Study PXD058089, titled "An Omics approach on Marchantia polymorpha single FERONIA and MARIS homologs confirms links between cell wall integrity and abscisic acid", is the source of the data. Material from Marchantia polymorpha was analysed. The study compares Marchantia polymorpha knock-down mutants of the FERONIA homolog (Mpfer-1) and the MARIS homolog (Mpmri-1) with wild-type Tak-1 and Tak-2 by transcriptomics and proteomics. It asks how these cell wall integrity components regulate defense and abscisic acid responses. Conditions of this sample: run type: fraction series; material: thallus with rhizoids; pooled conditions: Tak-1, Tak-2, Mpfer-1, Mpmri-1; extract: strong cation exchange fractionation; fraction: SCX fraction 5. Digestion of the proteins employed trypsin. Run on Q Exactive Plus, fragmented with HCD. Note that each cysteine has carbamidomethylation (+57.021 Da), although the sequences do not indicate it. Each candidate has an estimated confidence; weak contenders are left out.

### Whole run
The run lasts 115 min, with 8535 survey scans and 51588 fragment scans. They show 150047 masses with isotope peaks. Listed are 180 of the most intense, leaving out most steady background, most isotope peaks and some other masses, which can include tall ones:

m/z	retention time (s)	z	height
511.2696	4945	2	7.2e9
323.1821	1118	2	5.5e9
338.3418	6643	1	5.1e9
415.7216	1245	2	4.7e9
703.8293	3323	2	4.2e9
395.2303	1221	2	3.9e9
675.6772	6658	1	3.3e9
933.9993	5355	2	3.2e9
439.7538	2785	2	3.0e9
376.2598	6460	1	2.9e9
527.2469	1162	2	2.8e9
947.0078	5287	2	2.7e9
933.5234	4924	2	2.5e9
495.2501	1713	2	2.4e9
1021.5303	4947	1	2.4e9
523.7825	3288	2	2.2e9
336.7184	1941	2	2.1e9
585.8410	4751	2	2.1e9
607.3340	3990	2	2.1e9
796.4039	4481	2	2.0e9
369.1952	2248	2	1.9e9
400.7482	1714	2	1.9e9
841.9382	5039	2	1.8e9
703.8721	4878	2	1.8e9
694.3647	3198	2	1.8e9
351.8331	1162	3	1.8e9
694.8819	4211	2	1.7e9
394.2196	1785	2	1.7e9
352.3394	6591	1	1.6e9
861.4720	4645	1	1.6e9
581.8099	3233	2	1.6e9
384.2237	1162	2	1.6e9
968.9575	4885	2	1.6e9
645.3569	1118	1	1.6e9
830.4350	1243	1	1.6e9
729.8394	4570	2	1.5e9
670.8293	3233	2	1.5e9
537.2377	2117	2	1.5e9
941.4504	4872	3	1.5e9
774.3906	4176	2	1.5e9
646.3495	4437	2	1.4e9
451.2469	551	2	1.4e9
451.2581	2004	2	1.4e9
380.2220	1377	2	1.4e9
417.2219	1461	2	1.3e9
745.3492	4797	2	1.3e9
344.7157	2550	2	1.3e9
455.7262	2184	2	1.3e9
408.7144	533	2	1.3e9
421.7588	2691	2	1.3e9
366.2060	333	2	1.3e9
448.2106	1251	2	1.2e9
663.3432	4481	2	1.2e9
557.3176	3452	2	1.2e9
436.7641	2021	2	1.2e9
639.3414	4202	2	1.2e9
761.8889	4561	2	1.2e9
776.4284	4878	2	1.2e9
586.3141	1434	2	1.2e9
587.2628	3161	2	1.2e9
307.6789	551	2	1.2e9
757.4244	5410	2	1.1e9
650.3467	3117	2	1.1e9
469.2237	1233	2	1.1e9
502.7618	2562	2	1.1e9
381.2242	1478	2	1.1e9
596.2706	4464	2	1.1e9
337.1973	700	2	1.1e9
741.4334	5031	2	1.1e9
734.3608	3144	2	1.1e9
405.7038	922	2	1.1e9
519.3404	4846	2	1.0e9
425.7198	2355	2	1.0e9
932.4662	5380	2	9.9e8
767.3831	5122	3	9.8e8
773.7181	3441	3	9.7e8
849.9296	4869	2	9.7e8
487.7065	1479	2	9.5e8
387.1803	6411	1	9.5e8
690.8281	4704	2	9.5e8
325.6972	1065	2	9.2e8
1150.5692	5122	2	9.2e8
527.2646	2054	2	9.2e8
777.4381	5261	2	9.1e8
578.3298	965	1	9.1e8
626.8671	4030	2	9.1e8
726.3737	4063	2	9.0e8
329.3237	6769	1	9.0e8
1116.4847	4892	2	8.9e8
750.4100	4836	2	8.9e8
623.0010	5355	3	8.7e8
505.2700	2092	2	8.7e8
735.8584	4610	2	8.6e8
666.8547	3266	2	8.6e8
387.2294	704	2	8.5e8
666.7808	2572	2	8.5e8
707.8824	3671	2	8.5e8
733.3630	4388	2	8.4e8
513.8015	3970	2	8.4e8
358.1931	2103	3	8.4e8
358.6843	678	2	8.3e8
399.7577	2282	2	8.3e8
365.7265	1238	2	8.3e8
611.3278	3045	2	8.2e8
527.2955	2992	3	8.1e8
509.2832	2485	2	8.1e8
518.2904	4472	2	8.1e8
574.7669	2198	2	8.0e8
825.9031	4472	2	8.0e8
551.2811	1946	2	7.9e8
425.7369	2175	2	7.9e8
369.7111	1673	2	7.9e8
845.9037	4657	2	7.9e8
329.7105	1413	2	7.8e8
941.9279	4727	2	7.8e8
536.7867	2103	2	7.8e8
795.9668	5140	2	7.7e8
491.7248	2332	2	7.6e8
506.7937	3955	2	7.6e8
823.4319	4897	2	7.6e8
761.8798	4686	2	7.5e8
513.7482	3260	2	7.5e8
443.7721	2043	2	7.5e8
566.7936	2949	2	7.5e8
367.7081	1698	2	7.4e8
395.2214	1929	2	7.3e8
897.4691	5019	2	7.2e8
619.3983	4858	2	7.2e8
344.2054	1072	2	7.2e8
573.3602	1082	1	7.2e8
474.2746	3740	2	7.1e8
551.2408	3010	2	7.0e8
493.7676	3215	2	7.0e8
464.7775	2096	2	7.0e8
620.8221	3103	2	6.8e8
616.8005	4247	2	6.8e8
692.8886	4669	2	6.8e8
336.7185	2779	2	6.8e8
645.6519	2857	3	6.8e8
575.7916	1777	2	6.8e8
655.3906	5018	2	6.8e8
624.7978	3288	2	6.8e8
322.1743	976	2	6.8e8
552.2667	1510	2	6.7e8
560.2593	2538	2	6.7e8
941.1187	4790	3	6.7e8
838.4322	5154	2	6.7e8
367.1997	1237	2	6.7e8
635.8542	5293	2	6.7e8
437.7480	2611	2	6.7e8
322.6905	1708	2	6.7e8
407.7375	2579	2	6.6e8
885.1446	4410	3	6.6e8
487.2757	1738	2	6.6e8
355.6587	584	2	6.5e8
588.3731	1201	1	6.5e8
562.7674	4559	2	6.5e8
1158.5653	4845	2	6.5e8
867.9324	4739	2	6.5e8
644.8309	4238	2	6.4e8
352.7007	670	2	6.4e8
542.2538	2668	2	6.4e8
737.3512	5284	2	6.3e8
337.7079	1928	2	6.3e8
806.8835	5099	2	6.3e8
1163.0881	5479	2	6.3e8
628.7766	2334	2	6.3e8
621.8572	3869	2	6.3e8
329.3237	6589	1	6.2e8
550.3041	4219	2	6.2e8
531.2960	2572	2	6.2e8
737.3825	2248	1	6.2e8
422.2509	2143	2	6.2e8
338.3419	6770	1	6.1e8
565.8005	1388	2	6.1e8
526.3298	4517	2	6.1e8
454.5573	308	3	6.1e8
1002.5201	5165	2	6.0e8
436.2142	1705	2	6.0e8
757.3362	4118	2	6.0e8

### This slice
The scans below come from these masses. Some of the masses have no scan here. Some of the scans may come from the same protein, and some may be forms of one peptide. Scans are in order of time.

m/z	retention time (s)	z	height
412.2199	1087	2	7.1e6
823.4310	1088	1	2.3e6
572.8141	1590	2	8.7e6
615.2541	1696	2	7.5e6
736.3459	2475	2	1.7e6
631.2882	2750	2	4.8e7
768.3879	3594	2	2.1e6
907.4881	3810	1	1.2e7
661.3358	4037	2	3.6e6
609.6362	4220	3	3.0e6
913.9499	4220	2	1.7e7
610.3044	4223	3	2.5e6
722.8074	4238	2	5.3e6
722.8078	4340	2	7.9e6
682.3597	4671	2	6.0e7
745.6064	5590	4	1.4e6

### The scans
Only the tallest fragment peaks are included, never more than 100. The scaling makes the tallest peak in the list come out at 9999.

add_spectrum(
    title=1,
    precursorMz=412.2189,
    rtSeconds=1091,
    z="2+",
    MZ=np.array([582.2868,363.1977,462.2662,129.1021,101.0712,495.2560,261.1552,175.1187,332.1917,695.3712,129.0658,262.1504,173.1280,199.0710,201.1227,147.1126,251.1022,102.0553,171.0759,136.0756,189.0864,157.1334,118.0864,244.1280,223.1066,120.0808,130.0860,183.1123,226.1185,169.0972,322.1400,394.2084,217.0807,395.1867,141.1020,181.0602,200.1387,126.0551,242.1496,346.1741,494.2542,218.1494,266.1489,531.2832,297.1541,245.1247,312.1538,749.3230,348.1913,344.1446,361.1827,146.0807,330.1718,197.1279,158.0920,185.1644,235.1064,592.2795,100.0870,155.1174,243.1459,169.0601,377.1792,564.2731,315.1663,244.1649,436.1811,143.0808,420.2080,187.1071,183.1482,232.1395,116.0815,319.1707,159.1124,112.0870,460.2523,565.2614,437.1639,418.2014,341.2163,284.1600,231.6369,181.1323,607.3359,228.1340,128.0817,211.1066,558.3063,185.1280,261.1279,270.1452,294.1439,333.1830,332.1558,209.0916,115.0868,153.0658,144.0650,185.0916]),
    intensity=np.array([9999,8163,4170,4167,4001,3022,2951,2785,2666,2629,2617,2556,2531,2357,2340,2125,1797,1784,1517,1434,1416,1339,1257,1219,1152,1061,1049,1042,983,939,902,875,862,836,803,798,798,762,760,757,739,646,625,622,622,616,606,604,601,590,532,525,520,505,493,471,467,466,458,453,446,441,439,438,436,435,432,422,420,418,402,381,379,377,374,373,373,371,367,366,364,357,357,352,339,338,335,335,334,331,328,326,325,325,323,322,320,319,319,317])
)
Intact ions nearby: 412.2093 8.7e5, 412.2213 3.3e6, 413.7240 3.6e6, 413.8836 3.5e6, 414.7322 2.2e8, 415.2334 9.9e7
Explained peaks:
y5: 582.2868
y1-H2O: 129.1021
a2: 101.0712
y4: 495.2560
y2: 261.1552
y3: 332.1917
y6: 695.3712
b2: 129.0658
y1: 147.1126
imm(Y): 136.0756
y2-NH3: 244.1280
y1-NH3: 130.0860
internal-SYA: 322.1400
b3: 242.1496
y6++: 348.1913
y2-H2O: 243.1459
y5-H2O: 564.2731
y3-NH3: 315.1663
internal-SYAN: 436.1811
y5-NH3: 565.2614
ID: GAISYANK
Match confidence: 99%
Other possibilities: none found
Source protein: Carboxypeptidase Q (Mp_1g21900, A0AAF6ASW2)

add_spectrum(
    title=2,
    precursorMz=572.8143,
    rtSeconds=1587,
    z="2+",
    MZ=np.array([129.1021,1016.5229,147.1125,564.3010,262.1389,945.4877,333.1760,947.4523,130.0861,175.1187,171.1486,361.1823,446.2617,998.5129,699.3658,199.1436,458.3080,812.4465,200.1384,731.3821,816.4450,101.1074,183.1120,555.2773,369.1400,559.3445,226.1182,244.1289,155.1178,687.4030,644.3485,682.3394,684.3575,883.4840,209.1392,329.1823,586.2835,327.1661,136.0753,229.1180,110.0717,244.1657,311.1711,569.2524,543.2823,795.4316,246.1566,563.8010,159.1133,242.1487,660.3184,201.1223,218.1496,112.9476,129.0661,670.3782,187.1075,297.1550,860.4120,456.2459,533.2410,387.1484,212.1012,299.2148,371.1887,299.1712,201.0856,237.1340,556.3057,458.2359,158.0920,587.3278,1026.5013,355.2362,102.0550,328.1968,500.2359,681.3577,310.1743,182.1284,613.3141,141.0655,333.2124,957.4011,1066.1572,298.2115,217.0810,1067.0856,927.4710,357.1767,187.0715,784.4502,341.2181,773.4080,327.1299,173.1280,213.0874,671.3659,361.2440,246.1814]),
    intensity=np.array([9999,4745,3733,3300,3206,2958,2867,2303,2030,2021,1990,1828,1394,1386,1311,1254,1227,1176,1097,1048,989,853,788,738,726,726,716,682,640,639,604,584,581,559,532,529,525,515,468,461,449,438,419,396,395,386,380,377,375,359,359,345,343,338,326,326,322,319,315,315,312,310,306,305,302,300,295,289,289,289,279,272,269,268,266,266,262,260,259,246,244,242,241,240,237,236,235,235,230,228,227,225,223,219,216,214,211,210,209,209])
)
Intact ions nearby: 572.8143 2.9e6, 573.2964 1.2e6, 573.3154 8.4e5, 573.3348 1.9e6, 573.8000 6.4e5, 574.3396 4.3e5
Explained peaks:
y1-H2O: 129.1021
y9: 1016.5229
y1: 147.1125
p-NH3++: 564.3010
y2: 262.1389
y8: 945.4877
y3: 333.1760
y1-NH3: 130.0861
y4: 446.2617
b9: 998.5129
b6: 699.3658
b7: 812.4465
b2: 200.1384
y7: 816.4450
a1: 101.1074
b2-NH3: 183.1120
internal-EEQ-H2O: 369.1400
y5: 559.3445
y2-H2O: 244.1289
y6: 687.4030
b6-NH3: 682.3394
b8: 883.4840
b3: 329.1823
b5: 586.2835
b3-H2O: 311.1711
b5-NH3: 569.2524
internal-QL: 242.1487
y6-NH3: 670.3782
internal-EEQ: 387.1484
internal-EQL: 371.1887
internal-AE: 201.0856
internal-QLL: 355.2362
imm(E): 102.0550
internal-EEQL: 500.2359
b6-H2O: 681.3577
b2-H2O: 182.1284
internal-LLA: 298.2115
y8-H2O: 927.4710
internal-AD: 187.0715
a7: 784.4502
ID: KAEEQLLADK
Match confidence: 99%
Other possibilities: none found
Source protein: Aspartate aminotransferase (AXG93_3384s1440, A0A176WEN9)

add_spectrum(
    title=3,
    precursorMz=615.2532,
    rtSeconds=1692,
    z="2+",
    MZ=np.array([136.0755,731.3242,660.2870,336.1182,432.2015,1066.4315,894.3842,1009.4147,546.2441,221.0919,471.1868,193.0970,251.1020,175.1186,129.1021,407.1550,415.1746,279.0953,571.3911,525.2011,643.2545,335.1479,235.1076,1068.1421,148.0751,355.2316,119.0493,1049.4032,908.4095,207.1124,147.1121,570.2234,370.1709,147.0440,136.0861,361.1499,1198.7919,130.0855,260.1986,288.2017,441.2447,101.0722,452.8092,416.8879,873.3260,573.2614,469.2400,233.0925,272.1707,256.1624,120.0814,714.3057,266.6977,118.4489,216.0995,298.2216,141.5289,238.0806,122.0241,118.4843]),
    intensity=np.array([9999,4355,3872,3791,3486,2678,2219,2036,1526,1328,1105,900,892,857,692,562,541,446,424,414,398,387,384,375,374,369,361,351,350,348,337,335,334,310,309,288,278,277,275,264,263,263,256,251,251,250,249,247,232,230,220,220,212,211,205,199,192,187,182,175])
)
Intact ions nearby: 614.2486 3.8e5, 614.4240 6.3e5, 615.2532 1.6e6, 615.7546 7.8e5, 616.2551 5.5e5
Explained peaks:
imm(Y): 136.0755
y6: 731.3242
y5: 660.2870
b3: 336.1182
y3: 432.2015
y9: 1066.4315
y7: 894.3842
y8: 1009.4147
y4: 546.2441
b2: 221.0919
a2: 193.0970
internal-DY-CO: 251.1020
y1: 175.1186
internal-GDYA: 407.1550
y3-NH3: 415.1746
internal-DY: 279.0953
y5-NH3: 643.2545
y2: 335.1479
internal-YA: 235.1076
y9-NH3: 1049.4032
internal-YA-CO: 207.1124
b5: 570.2234
ID: YGDYANNPCR
Match confidence: 99%
Other possibilities: none found
Source protein: Carboxypeptidase Q (Mp_1g21900, A0AAF6ASW2)

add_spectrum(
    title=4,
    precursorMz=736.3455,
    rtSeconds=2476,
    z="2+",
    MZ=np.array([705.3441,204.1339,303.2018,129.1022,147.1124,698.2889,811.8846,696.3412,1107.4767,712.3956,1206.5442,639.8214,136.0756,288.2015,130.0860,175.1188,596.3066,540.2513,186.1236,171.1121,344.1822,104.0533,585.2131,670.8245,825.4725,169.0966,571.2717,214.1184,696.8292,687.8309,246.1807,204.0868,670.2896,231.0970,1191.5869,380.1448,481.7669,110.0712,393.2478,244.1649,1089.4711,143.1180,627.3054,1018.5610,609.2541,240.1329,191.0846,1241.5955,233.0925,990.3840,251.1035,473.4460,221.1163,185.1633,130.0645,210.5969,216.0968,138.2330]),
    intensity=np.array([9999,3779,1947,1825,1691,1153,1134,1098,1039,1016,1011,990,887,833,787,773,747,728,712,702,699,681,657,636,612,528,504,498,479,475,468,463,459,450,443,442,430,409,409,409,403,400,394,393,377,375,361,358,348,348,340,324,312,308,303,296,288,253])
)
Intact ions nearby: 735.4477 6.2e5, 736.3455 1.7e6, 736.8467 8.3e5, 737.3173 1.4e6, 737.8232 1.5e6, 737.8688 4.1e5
Explained peaks: none made
ID: unknown

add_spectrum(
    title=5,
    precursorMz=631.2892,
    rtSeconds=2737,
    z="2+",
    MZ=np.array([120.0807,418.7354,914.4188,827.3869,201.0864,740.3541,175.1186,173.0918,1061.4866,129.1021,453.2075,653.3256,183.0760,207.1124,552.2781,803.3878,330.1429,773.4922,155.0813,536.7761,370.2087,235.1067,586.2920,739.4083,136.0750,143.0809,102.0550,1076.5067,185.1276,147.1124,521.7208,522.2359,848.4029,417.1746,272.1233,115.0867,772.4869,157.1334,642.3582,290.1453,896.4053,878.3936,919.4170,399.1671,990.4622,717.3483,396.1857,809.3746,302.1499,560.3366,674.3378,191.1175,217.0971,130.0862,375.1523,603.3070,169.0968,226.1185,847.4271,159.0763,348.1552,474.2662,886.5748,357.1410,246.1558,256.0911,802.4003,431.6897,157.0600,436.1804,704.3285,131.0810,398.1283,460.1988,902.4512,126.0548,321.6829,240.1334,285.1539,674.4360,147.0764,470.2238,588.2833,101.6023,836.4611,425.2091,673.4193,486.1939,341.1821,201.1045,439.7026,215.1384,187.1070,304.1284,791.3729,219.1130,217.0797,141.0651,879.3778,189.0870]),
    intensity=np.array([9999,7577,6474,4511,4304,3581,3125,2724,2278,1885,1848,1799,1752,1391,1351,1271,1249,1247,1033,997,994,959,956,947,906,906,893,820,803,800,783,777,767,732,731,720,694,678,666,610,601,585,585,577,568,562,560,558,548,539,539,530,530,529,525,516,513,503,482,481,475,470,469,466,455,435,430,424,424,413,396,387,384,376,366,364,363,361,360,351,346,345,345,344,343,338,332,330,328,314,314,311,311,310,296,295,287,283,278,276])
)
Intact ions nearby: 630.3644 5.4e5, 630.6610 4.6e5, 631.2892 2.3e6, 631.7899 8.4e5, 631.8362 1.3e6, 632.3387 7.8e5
Explained peaks:
imm(F): 120.0807
y8: 914.4188
y7: 827.3869
b2: 201.0864
y6: 740.3541
y1: 175.1186
a2: 173.0918
y9: 1061.4866
y3: 453.2075
y5: 653.3256
b2-H2O: 183.0760
internal-FS-CO: 207.1124
y4: 552.2781
b3-H2O: 330.1429
internal-FS: 235.1067
imm(Y): 136.0750
a1: 102.0550
b4-H2O: 417.1746
y2: 290.1453
y8-H2O: 896.4053
internal-AF-CO: 191.1175
internal-FS-H2O: 217.0971
b3: 348.1552
y3-NH3: 436.1804
internal-AF: 219.1130
internal-ST: 189.0870
ID: EAFSSSTVYDR
Match confidence: 99%
Other possibilities: none found
Source protein: Carboxypeptidase Q (Mp_1g21900, A0AAF6ASW2)

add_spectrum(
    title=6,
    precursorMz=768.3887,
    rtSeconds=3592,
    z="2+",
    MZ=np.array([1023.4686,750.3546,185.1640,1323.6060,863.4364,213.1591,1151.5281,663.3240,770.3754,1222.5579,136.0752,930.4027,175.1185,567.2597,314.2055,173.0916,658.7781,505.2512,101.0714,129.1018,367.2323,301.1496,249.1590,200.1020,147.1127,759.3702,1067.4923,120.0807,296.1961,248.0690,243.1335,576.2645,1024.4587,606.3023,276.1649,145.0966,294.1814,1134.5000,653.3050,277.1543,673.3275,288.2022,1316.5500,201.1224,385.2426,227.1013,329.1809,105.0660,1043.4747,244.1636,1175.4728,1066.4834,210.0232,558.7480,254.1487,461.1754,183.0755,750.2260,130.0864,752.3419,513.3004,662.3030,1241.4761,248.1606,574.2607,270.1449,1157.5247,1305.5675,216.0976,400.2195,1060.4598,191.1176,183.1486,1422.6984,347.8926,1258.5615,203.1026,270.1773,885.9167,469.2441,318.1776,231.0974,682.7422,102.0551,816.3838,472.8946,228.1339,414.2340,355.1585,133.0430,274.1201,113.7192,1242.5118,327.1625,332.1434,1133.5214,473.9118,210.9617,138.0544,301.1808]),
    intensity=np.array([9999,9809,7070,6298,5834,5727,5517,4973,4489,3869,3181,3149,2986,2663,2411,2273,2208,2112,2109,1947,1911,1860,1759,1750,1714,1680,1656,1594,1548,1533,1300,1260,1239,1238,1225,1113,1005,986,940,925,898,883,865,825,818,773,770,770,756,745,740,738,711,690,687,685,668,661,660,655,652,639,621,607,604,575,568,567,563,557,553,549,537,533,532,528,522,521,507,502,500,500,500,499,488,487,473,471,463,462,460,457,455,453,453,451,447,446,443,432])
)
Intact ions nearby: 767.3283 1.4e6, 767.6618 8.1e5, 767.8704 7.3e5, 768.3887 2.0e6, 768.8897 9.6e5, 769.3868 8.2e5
Explained peaks:
y9: 1023.4686
y7: 750.3546
a2: 185.1640
y12: 1323.6060
y8: 863.4364
b2: 213.1591
y10: 1151.5281
y6: 663.3240
y11: 1222.5579
y1: 175.1185
y10-H2O++: 567.2597
b3: 314.2055
internal-TA: 173.0916
y4: 505.2512
imm(Q): 101.0714
b4-H2O: 367.2323
internal-TAQ: 301.1496
internal-AQ: 200.1020
p-H2O++: 759.3702
b3-H2O: 296.1961
y10++: 576.2645
y5: 606.3023
internal-TA-CO: 145.0966
y10-NH3: 1134.5000
y12-H2O++: 653.3050
b6: 673.3275
y2: 288.2022
internal-VT: 201.1224
b4: 385.2426
b5: 513.3004
y12++: 662.3030
internal-GTG: 216.0976
internal-VTAQ: 400.2195
imm(C(cam)): 133.0430
internal-CL: 274.1201
y10-H2O: 1133.5214
ID: IVTAQCLSGTGCLR
Match confidence: 99%
Other possibilities: none found
Source protein: Aspartate aminotransferase (AXG93_3384s1440, A0A176WEN9)

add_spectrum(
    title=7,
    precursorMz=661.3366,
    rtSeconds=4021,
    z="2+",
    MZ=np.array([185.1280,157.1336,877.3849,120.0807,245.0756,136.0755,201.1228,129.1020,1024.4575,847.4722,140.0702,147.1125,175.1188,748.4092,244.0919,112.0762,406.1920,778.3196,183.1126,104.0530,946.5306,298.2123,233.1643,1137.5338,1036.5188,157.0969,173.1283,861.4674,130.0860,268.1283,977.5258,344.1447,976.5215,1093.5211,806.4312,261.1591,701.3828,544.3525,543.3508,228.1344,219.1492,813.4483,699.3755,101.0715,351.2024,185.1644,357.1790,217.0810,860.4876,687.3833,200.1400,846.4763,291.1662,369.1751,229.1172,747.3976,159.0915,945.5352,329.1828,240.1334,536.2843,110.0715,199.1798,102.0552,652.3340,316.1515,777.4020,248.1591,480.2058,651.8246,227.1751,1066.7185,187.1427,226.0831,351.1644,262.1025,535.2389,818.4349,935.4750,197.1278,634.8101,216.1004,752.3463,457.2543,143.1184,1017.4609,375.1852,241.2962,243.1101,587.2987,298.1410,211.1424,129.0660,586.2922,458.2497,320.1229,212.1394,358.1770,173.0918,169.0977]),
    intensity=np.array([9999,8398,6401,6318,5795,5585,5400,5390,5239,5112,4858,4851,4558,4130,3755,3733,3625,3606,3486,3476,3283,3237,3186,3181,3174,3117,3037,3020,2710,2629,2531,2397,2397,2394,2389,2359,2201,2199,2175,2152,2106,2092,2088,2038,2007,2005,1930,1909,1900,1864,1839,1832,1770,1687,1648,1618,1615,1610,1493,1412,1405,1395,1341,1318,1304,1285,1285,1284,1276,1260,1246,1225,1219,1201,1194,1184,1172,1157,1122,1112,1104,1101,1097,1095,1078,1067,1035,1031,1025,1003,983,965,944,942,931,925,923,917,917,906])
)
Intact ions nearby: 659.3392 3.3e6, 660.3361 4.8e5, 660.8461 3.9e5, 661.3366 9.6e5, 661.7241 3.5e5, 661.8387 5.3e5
Explained peaks:
b2: 185.1280
a2: 157.1336
y8: 877.3849
imm(F): 120.0807
y1-H2O: 129.1020
y9: 1024.4575
y1: 147.1125
y4: 406.1920
y7: 778.3196
b3: 298.2123
y10: 1137.5338
y1-NH3: 130.0860
b5: 544.3525
y3: 291.1662
imm(E): 102.0552
p-H2O++: 652.3340
y5: 535.2389
ID: AILFVNEEN[Deamidated]GSK
Match confidence: 99%
Other possibilities: none found
Source protein: Carboxypeptidase Q (Mp_1g21900, A0AAF6ASW2)

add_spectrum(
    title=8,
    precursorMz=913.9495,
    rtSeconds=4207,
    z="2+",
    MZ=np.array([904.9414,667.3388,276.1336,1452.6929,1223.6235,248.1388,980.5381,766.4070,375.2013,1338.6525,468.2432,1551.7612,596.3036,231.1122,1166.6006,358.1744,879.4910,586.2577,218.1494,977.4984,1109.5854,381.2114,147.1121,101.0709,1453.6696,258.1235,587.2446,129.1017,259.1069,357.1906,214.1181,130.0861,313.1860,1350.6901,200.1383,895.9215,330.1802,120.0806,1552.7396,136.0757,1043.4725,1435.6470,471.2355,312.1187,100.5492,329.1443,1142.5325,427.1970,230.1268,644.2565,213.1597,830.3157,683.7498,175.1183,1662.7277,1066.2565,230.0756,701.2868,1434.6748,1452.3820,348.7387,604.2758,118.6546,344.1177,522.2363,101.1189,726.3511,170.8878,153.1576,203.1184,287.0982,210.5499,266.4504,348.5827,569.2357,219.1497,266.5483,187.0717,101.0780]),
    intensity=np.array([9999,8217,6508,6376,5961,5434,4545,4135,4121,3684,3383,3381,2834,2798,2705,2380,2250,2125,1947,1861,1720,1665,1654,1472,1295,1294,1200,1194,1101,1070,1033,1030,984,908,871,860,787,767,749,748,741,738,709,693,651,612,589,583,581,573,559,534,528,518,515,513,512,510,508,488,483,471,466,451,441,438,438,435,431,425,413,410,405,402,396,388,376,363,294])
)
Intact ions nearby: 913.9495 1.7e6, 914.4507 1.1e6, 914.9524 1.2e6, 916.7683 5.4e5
Explained peaks:
p-H2O++: 904.9414
y6: 667.3388
b2: 276.1336
y14: 1452.6929
y12: 1223.6235
a2: 248.1388
y9: 980.5381
y7: 766.4070
b3: 375.2013
y13: 1338.6525
y4: 468.2432
y15: 1551.7612
y5: 596.3036
y11: 1166.6006
b3-NH3: 358.1744
y8: 879.4910
b5-H2O: 586.2577
y2: 218.1494
y10: 1109.5854
y3: 381.2114
y1: 147.1121
a1: 101.0709
b2-H2O: 258.1235
b5-NH3: 587.2446
y1-H2O: 129.1017
b2-NH3: 259.1069
b3-H2O: 357.1906
internal-VN: 214.1181
y1-NH3: 130.0861
y2-H2O: 200.1383
imm(F): 120.0806
imm(Y): 136.0757
b10-H2O: 1043.4725
b4-H2O: 471.2355
internal-VND: 329.1443
internal-LV: 213.1597
internal-ND: 230.0756
b7-NH3: 701.2868
y14-H2O: 1434.6748
b5: 604.2758
internal-NDGG: 344.1177
internal-NDG: 287.0982
internal-GE: 187.0717
ID: QFVNDGGETLVAQSYAK
Match confidence: 99%
Other possibilities: none found
Source protein: Aspartate aminotransferase (AXG93_3384s1440, A0A176WEN9)

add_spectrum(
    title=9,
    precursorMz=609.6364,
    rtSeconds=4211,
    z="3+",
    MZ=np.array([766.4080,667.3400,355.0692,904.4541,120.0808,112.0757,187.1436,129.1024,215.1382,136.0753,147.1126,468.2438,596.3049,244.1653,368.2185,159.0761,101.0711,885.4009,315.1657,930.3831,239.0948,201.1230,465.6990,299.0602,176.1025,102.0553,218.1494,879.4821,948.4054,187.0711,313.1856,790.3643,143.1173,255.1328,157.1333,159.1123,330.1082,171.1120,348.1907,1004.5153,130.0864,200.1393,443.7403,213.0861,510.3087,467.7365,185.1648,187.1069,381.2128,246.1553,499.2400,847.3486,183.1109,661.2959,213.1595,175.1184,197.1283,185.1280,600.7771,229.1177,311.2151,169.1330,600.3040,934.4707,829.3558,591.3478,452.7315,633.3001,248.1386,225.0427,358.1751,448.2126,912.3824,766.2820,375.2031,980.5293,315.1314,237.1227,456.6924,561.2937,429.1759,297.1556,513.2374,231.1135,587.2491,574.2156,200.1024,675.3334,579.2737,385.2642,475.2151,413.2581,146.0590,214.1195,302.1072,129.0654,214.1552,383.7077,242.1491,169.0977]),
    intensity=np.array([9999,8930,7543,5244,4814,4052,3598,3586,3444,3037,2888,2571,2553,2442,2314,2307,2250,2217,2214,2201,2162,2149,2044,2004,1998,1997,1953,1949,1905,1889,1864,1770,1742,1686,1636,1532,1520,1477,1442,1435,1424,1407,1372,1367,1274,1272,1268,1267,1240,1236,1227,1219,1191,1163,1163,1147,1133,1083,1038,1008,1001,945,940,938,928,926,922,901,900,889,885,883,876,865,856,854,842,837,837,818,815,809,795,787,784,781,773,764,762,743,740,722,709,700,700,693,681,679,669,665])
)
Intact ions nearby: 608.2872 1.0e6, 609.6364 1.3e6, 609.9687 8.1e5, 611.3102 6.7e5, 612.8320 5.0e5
Same neutral mass as scan 8, in a different charge state and at about the same time. Recurring here: that scan's b3, y1, y2, y3, y4, y5, y6 and y7.
Explained peaks:
y7: 766.4080
y6: 667.3400
imm(F): 120.0808
y1-H2O: 129.1024
imm(Y): 136.0753
y1: 147.1126
y4: 468.2438
y5: 596.3049
a1: 101.0711
y2-NH3: 201.1230
imm(E): 102.0553
y2: 218.1494
b9: 948.4054
y1-NH3: 130.0864
y2-H2O: 200.1393
y3: 381.2128
b8: 847.3486
b6: 661.2959
a6: 633.3001
a2: 248.1386
b3-NH3: 358.1751
b3: 375.2031
b5-NH3: 587.2491
y5-NH3: 579.2737
y7++: 383.7077
ID: QFVNDGGETLVAQSYAK
Match confidence: 99%
Other possibilities: none found
Source protein: Aspartate aminotransferase (AXG93_3384s1440, A0A176WEN9)

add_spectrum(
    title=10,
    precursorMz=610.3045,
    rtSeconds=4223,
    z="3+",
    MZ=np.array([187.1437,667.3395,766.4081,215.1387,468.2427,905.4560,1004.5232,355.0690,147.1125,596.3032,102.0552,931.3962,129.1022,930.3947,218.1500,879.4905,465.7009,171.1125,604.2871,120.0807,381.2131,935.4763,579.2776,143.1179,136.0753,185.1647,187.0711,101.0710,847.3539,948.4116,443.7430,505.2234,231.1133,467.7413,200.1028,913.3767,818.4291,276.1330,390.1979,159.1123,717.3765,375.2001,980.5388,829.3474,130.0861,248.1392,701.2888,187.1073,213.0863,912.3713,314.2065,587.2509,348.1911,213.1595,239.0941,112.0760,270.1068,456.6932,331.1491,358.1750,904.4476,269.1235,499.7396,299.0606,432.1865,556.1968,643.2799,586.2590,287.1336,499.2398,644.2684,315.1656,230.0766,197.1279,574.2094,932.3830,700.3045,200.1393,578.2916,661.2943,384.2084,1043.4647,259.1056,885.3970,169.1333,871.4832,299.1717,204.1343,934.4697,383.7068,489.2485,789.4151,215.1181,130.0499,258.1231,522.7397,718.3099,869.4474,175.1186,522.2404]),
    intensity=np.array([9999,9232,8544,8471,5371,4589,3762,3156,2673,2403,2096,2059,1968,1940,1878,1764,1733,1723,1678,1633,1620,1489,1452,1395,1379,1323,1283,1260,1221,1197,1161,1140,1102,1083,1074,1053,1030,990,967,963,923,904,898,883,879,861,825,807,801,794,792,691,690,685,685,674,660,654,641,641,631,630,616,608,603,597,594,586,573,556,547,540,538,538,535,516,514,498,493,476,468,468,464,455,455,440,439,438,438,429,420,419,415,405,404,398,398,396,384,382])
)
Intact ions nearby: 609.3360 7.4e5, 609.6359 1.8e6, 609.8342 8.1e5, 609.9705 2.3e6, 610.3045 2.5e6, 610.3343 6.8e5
Explained peaks:
internal-TL-CO: 187.1437
y6: 667.3395
y7: 766.4081
internal-TL: 215.1387
y4: 468.2427
y1: 147.1125
y5: 596.3032
imm(E): 102.0552
b9-H2O isotope: 931.3962
y1-H2O: 129.1022
b9-H2O: 930.3947
y2: 218.1500
y8: 879.4905
internal-VA: 171.1125
imm(F): 120.0807
y3: 381.2131
y5-NH3: 579.2776
internal-VA-CO: 143.1179
imm(Y): 136.0753
internal-LV-CO: 185.1647
internal-GE: 187.0711
a1: 101.0710
b8: 847.3539
b9: 948.4116
internal-AQ: 200.1028
b2: 276.1330
b3: 375.2001
y9: 980.5388
b8-H2O: 829.3474
y1-NH3: 130.0861
a2: 248.1392
b7-NH3: 701.2888
internal-TLV: 314.2065
b5-NH3: 587.2509
internal-LV: 213.1595
b3-NH3: 358.1750
internal-AQS-H2O: 269.1235
b6-H2O: 643.2799
b5-H2O: 586.2590
internal-AQS: 287.1336
b6-NH3: 644.2684
internal-ND: 230.0766
internal-TL-H2O: 197.1279
b7-H2O: 700.3045
y2-H2O: 200.1393
y5-H2O: 578.2916
b6: 661.2943
y7++ isotope: 384.2084
b10-H2O: 1043.4647
b2-NH3: 259.1056
internal-VAQ: 299.1717
y7++: 383.7068
b4: 489.2485
b2-H2O: 258.1231
b7: 718.3099
ID: QFVNDGGETLVAQSYAK picked at isotope +2
Match confidence: 99%
Other possibilities: none found
Source protein: Aspartate aminotransferase (AXG93_3384s1440, A0A176WEN9)

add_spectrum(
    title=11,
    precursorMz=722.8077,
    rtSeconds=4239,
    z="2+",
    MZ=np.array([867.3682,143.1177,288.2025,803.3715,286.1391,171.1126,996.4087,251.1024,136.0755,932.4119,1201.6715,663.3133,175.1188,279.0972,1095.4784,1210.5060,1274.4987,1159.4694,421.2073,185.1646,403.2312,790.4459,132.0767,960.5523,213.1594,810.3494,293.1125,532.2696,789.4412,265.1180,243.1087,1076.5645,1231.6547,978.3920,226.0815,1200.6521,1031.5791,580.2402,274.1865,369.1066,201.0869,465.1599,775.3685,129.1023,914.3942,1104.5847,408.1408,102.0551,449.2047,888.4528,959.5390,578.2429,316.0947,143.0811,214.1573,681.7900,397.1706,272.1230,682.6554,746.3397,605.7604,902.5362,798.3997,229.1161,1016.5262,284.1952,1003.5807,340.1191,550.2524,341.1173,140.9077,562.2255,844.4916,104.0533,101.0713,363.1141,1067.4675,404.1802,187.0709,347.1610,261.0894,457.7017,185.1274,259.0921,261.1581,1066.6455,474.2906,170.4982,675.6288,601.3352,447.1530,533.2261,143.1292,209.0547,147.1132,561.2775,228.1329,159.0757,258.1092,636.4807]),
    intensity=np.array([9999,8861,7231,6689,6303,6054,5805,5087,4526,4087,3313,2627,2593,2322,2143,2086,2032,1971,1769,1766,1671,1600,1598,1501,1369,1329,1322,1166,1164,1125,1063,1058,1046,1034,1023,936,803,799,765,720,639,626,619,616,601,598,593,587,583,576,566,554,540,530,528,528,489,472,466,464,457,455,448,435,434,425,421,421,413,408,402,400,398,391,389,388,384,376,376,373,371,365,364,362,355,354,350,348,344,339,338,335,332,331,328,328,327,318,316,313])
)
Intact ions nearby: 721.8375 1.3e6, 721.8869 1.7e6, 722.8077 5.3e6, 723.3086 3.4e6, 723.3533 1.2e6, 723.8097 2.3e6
Explained peaks:
y7: 867.3682
a2: 143.1177
y2: 288.2025
y7-CH4SO: 803.3715
b3: 286.1391
b2: 171.1126
y8: 996.4087
internal-DY-CO: 251.1024
imm(Y): 136.0755
y8-CH4SO: 932.4119
y5: 663.3133
y1: 175.1188
internal-DY: 279.0972
y9-CH4SO: 1095.4784
y10-CH4SO: 1210.5060
y10: 1274.4987
y9: 1159.4694
a4: 421.2073
y3: 403.2312
y6: 810.3494
internal-YE: 293.1125
y4: 532.2696
internal-YE-CO: 265.1180
y8-H2O: 978.3920
y9++: 580.2402
internal-DYEG: 465.1599
internal-DYE: 408.1408
imm(E): 102.0551
b4: 449.2047
b5: 578.2429
internal-LD: 229.1161
a5: 550.2524
imm(M): 104.0533
internal-EG: 187.0709
internal-ME: 261.0894
internal-EG-CO: 159.0757
ID: GLDYEGM[Oxidation]MEDLR
Match confidence: 98%
Other possibilities: none found
Source protein: Aspartate aminotransferase (AXG93_3384s1440, A0A176WEN9)

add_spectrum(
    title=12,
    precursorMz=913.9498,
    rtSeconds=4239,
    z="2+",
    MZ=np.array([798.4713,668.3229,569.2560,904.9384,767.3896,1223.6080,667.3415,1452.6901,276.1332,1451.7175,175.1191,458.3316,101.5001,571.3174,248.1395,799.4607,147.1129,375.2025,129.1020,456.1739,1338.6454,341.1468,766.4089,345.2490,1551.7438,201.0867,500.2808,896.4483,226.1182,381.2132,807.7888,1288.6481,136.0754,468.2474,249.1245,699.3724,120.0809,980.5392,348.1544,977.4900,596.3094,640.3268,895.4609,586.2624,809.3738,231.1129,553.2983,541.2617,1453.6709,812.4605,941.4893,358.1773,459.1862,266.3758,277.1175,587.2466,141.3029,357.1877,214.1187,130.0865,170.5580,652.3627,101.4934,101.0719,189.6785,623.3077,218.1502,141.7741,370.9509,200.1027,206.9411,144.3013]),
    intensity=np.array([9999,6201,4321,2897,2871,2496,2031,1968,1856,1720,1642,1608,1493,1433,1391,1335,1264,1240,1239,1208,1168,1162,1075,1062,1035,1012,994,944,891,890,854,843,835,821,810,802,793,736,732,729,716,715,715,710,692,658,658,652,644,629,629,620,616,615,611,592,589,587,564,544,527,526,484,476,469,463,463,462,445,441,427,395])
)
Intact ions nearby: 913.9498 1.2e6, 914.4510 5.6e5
Same precursor as scan 8. Shared peaks include scan 8's y5, y6, y7, y9, y12, y13, y14 and y15.
Explained peaks:
p-H2O++: 904.9384
y15-H2O++: 767.3896
y12: 1223.6080
y6: 667.3415
y14: 1452.6901
b2: 276.1332
a2: 248.1395
y1: 147.1129
b3: 375.2025
y1-H2O: 129.1020
y13: 1338.6454
y7: 766.4089
y15: 1551.7438
y3: 381.2132
imm(Y): 136.0754
y4: 468.2474
imm(F): 120.0809
y9: 980.5392
y5: 596.3094
b5-H2O: 586.2624
b3-NH3: 358.1773
b5-NH3: 587.2466
b3-H2O: 357.1877
y1-NH3: 130.0865
a1: 101.0719
y2: 218.1502
ID: QFVNDGGETLVAQSYAK
Match confidence: 99%
Other possibilities: none found
Source protein: Aspartate aminotransferase (AXG93_3384s1440, A0A176WEN9)

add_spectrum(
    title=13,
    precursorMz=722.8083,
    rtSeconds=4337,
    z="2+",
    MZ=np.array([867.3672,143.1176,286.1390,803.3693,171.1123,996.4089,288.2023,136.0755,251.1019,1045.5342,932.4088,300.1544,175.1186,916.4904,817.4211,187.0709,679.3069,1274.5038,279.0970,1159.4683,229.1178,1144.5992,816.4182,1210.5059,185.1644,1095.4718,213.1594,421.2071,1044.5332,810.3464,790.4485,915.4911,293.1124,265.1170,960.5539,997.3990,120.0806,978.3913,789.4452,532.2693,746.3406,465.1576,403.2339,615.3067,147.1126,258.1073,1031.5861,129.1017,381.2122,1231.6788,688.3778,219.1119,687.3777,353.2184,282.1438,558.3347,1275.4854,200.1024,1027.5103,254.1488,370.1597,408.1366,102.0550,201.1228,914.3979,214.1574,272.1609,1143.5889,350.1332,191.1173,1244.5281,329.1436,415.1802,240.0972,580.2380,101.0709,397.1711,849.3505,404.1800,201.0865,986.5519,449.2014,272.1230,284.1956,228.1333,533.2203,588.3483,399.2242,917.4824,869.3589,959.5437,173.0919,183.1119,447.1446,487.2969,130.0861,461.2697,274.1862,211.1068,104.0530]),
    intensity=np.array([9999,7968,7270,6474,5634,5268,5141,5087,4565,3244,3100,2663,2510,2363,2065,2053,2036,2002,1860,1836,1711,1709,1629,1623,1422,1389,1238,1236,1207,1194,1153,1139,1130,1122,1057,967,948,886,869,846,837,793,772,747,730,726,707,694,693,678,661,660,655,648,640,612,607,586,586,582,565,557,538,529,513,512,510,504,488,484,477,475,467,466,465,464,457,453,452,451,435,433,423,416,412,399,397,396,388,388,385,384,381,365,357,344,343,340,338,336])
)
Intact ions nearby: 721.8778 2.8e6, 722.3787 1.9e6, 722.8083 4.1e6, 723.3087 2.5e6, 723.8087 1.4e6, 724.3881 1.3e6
The same precursor as scan 11, but 2 min later. A modification may sit on another residue here, which would move the fragments between the two sites. Recurring here: that scan's y2, y4, y6, y7, y8, y9, y9++ and y10.
Explained peaks:
y7: 867.3672
a2: 143.1176
b3: 286.1390
y7-CH4SO: 803.3693
b2: 171.1123
y8: 996.4089
y2: 288.2023
imm(Y): 136.0755
internal-DY-CO: 251.1019
y8-CH4SO: 932.4088
y1: 175.1186
y5: 679.3069
y10: 1274.5038
internal-DY: 279.0970
y9: 1159.4683
internal-LD: 229.1178
y10-CH4SO: 1210.5059
y9-CH4SO: 1095.4718
a4: 421.2071
y6: 810.3464
internal-YE: 293.1124
internal-YE-CO: 265.1170
y8-H2O: 978.3913
y4: 532.2693
internal-DYEG: 465.1576
y5-CH4SO: 615.3067
internal-DYE: 408.1366
imm(E): 102.0550
internal-LD-CO: 201.1228
internal-YEG: 350.1332
y9++: 580.2380
y7-H2O: 849.3505
b4: 449.2014
imm(M): 104.0530
ID: GLDYEGMM[Oxidation]EDLR
Match confidence: 98%
Other possibilities: none found
Source protein: Aspartate aminotransferase (AXG93_3384s1440, A0A176WEN9)
Probable co-eluting peptide: EGLVEVEEANVVR (2+), giving b2 187.0709, y2 274.1862, b3 300.1544, b4 399.2242, y4 487.2969, y5 558.3347, y6 687.3777, y7 816.4182, y8 915.4911, y9 1044.5332

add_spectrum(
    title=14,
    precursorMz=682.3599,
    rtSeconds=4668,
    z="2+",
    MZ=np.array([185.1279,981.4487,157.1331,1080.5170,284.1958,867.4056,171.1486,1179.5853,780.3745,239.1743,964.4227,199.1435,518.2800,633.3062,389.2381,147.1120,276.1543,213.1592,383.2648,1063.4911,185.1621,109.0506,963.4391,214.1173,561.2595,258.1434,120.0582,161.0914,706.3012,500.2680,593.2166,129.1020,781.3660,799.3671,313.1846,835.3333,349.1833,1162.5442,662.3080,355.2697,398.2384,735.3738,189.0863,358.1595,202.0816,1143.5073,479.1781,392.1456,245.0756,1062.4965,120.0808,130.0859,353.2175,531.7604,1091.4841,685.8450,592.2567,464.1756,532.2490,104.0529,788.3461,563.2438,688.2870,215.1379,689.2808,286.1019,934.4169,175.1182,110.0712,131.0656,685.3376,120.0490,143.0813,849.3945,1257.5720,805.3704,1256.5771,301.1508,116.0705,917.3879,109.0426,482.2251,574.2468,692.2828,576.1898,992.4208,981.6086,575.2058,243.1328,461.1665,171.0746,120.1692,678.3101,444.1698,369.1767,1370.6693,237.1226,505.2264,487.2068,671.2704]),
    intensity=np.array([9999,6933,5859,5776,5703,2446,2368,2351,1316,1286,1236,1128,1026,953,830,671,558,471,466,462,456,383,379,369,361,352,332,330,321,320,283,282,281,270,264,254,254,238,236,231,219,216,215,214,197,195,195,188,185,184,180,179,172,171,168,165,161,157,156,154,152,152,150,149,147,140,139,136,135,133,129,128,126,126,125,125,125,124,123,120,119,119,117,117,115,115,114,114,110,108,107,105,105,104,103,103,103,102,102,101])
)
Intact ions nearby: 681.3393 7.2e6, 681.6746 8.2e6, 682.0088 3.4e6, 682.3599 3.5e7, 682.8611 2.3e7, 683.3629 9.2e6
Explained peaks:
b2: 185.1279
y8: 981.4487
a2: 157.1331
y9: 1080.5170
b3: 284.1958
y7: 867.4056
internal-VV-CO: 171.1486
y10: 1179.5853
y6: 780.3745
y8-NH3: 964.4227
internal-VV: 199.1435
y4: 518.2800
y5: 633.3062
y3: 389.2381
y1: 147.1120
y2: 276.1543
internal-LV: 213.1592
b4: 383.2648
y9-NH3: 1063.4911
internal-LV-CO: 185.1621
y8-H2O: 963.4391
internal-VN: 214.1173
y2-H2O: 258.1434
y4-H2O: 500.2680
y1-H2O: 129.1020
internal-VVN: 313.1846
a4: 355.2697
internal-DEL: 358.1595
internal-NS: 202.0816
internal-SFDE: 479.1781
internal-FDE: 392.1456
internal-DE: 245.0756
y9-H2O: 1062.4965
imm(F): 120.0808
y1-NH3: 130.0859
y9-H2O++: 531.7604
internal-NSFD: 464.1756
y9-NH3++: 532.2490
internal-EL-CO: 215.1379
y7-H2O: 849.3945
internal-VNS: 301.1508
y8-H2O++: 482.2251
internal-EL: 243.1328
internal-FDEL: 505.2264
ID: ALVVNSFDELEK
Match confidence: 99%
Other possibilities: none found
Source protein: Carboxypeptidase Q (Mp_1g21900, A0AAF6ASW2)
Probable co-eluting peptide: TSDGTIVLLDEVHTPDSSR (3+), giving y1 175.1182, b2 189.0863, y3 349.1833, y5 561.2595, y6 662.3080, y7 799.3671

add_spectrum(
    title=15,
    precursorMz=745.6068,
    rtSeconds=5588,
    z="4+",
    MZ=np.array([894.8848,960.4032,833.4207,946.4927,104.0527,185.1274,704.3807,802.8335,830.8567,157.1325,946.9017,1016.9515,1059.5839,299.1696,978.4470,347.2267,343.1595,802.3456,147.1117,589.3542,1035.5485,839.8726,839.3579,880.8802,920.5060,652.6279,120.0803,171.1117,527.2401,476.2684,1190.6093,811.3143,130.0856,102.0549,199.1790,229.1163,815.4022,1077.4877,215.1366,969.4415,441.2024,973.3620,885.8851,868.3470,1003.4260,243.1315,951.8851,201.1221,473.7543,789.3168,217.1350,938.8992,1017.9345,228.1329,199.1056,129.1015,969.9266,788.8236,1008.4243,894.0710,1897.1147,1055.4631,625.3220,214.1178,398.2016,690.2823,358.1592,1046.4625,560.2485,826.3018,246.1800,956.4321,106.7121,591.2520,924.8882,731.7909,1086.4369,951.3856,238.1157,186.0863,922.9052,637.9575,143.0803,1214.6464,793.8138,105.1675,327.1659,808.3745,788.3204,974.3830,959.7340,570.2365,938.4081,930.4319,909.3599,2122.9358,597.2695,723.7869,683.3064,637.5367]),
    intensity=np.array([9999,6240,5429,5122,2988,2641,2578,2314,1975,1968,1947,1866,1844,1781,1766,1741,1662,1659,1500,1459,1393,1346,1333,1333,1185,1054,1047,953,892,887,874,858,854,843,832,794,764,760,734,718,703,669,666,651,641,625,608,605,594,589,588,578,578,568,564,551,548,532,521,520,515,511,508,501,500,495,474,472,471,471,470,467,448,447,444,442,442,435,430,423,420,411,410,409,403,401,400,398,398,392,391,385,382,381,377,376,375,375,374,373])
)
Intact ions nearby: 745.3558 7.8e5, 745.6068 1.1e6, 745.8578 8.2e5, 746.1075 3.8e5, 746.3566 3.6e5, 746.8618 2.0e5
Explained peaks: none made
ID: unknown

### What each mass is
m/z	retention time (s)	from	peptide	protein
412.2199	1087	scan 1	GAISYANK	Carboxypeptidase Q (A0AAF6ASW2)
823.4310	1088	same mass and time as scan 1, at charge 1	GAISYANK	Carboxypeptidase Q (A0AAF6ASW2)
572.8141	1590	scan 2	KAEEQLLADK	Aspartate aminotransferase (A0A176WEN9)
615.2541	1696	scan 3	YGDYANNPCR	Carboxypeptidase Q (A0AAF6ASW2)
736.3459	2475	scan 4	unassigned	-
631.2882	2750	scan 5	EAFSSSTVYDR	Carboxypeptidase Q (A0AAF6ASW2)
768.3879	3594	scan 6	IVTAQCLSGTGCLR	Aspartate aminotransferase (A0A176WEN9)
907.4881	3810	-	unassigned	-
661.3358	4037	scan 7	AILFVNEEN[Deamidated]GSK	Carboxypeptidase Q (A0AAF6ASW2)
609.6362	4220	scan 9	QFVNDGGETLVAQSYAK	Aspartate aminotransferase (A0A176WEN9)
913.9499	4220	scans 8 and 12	QFVNDGGETLVAQSYAK	Aspartate aminotransferase (A0A176WEN9)
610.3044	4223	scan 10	QFVNDGGETLVAQSYAK picked at isotope +2	Aspartate aminotransferase (A0A176WEN9)
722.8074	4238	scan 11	GLDYEGM[Oxidation]MEDLR	Aspartate aminotransferase (A0A176WEN9)
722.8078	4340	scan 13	GLDYEGMM[Oxidation]EDLR	Aspartate aminotransferase (A0A176WEN9)
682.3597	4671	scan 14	ALVVNSFDELEK	Carboxypeptidase Q (A0AAF6ASW2)
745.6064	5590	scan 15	unassigned	-

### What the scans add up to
- Scans 1, 3, 5, 7 and 14: 5 peptides of Carboxypeptidase Q (Mp_1g21900, A0AAF6ASW2). These scans cover residues 64-74, 158-169, 334-353 and 434-443 of its 502 residues.
- Scans 2, 6, 8, 9, 10, 11, 12 and 13: 4 peptides of Aspartate aminotransferase (AXG93_3384s1440, A0A176WEN9). These scans cover residues 142-151, 187-200, 249-260 and 325-341 of its 495 residues.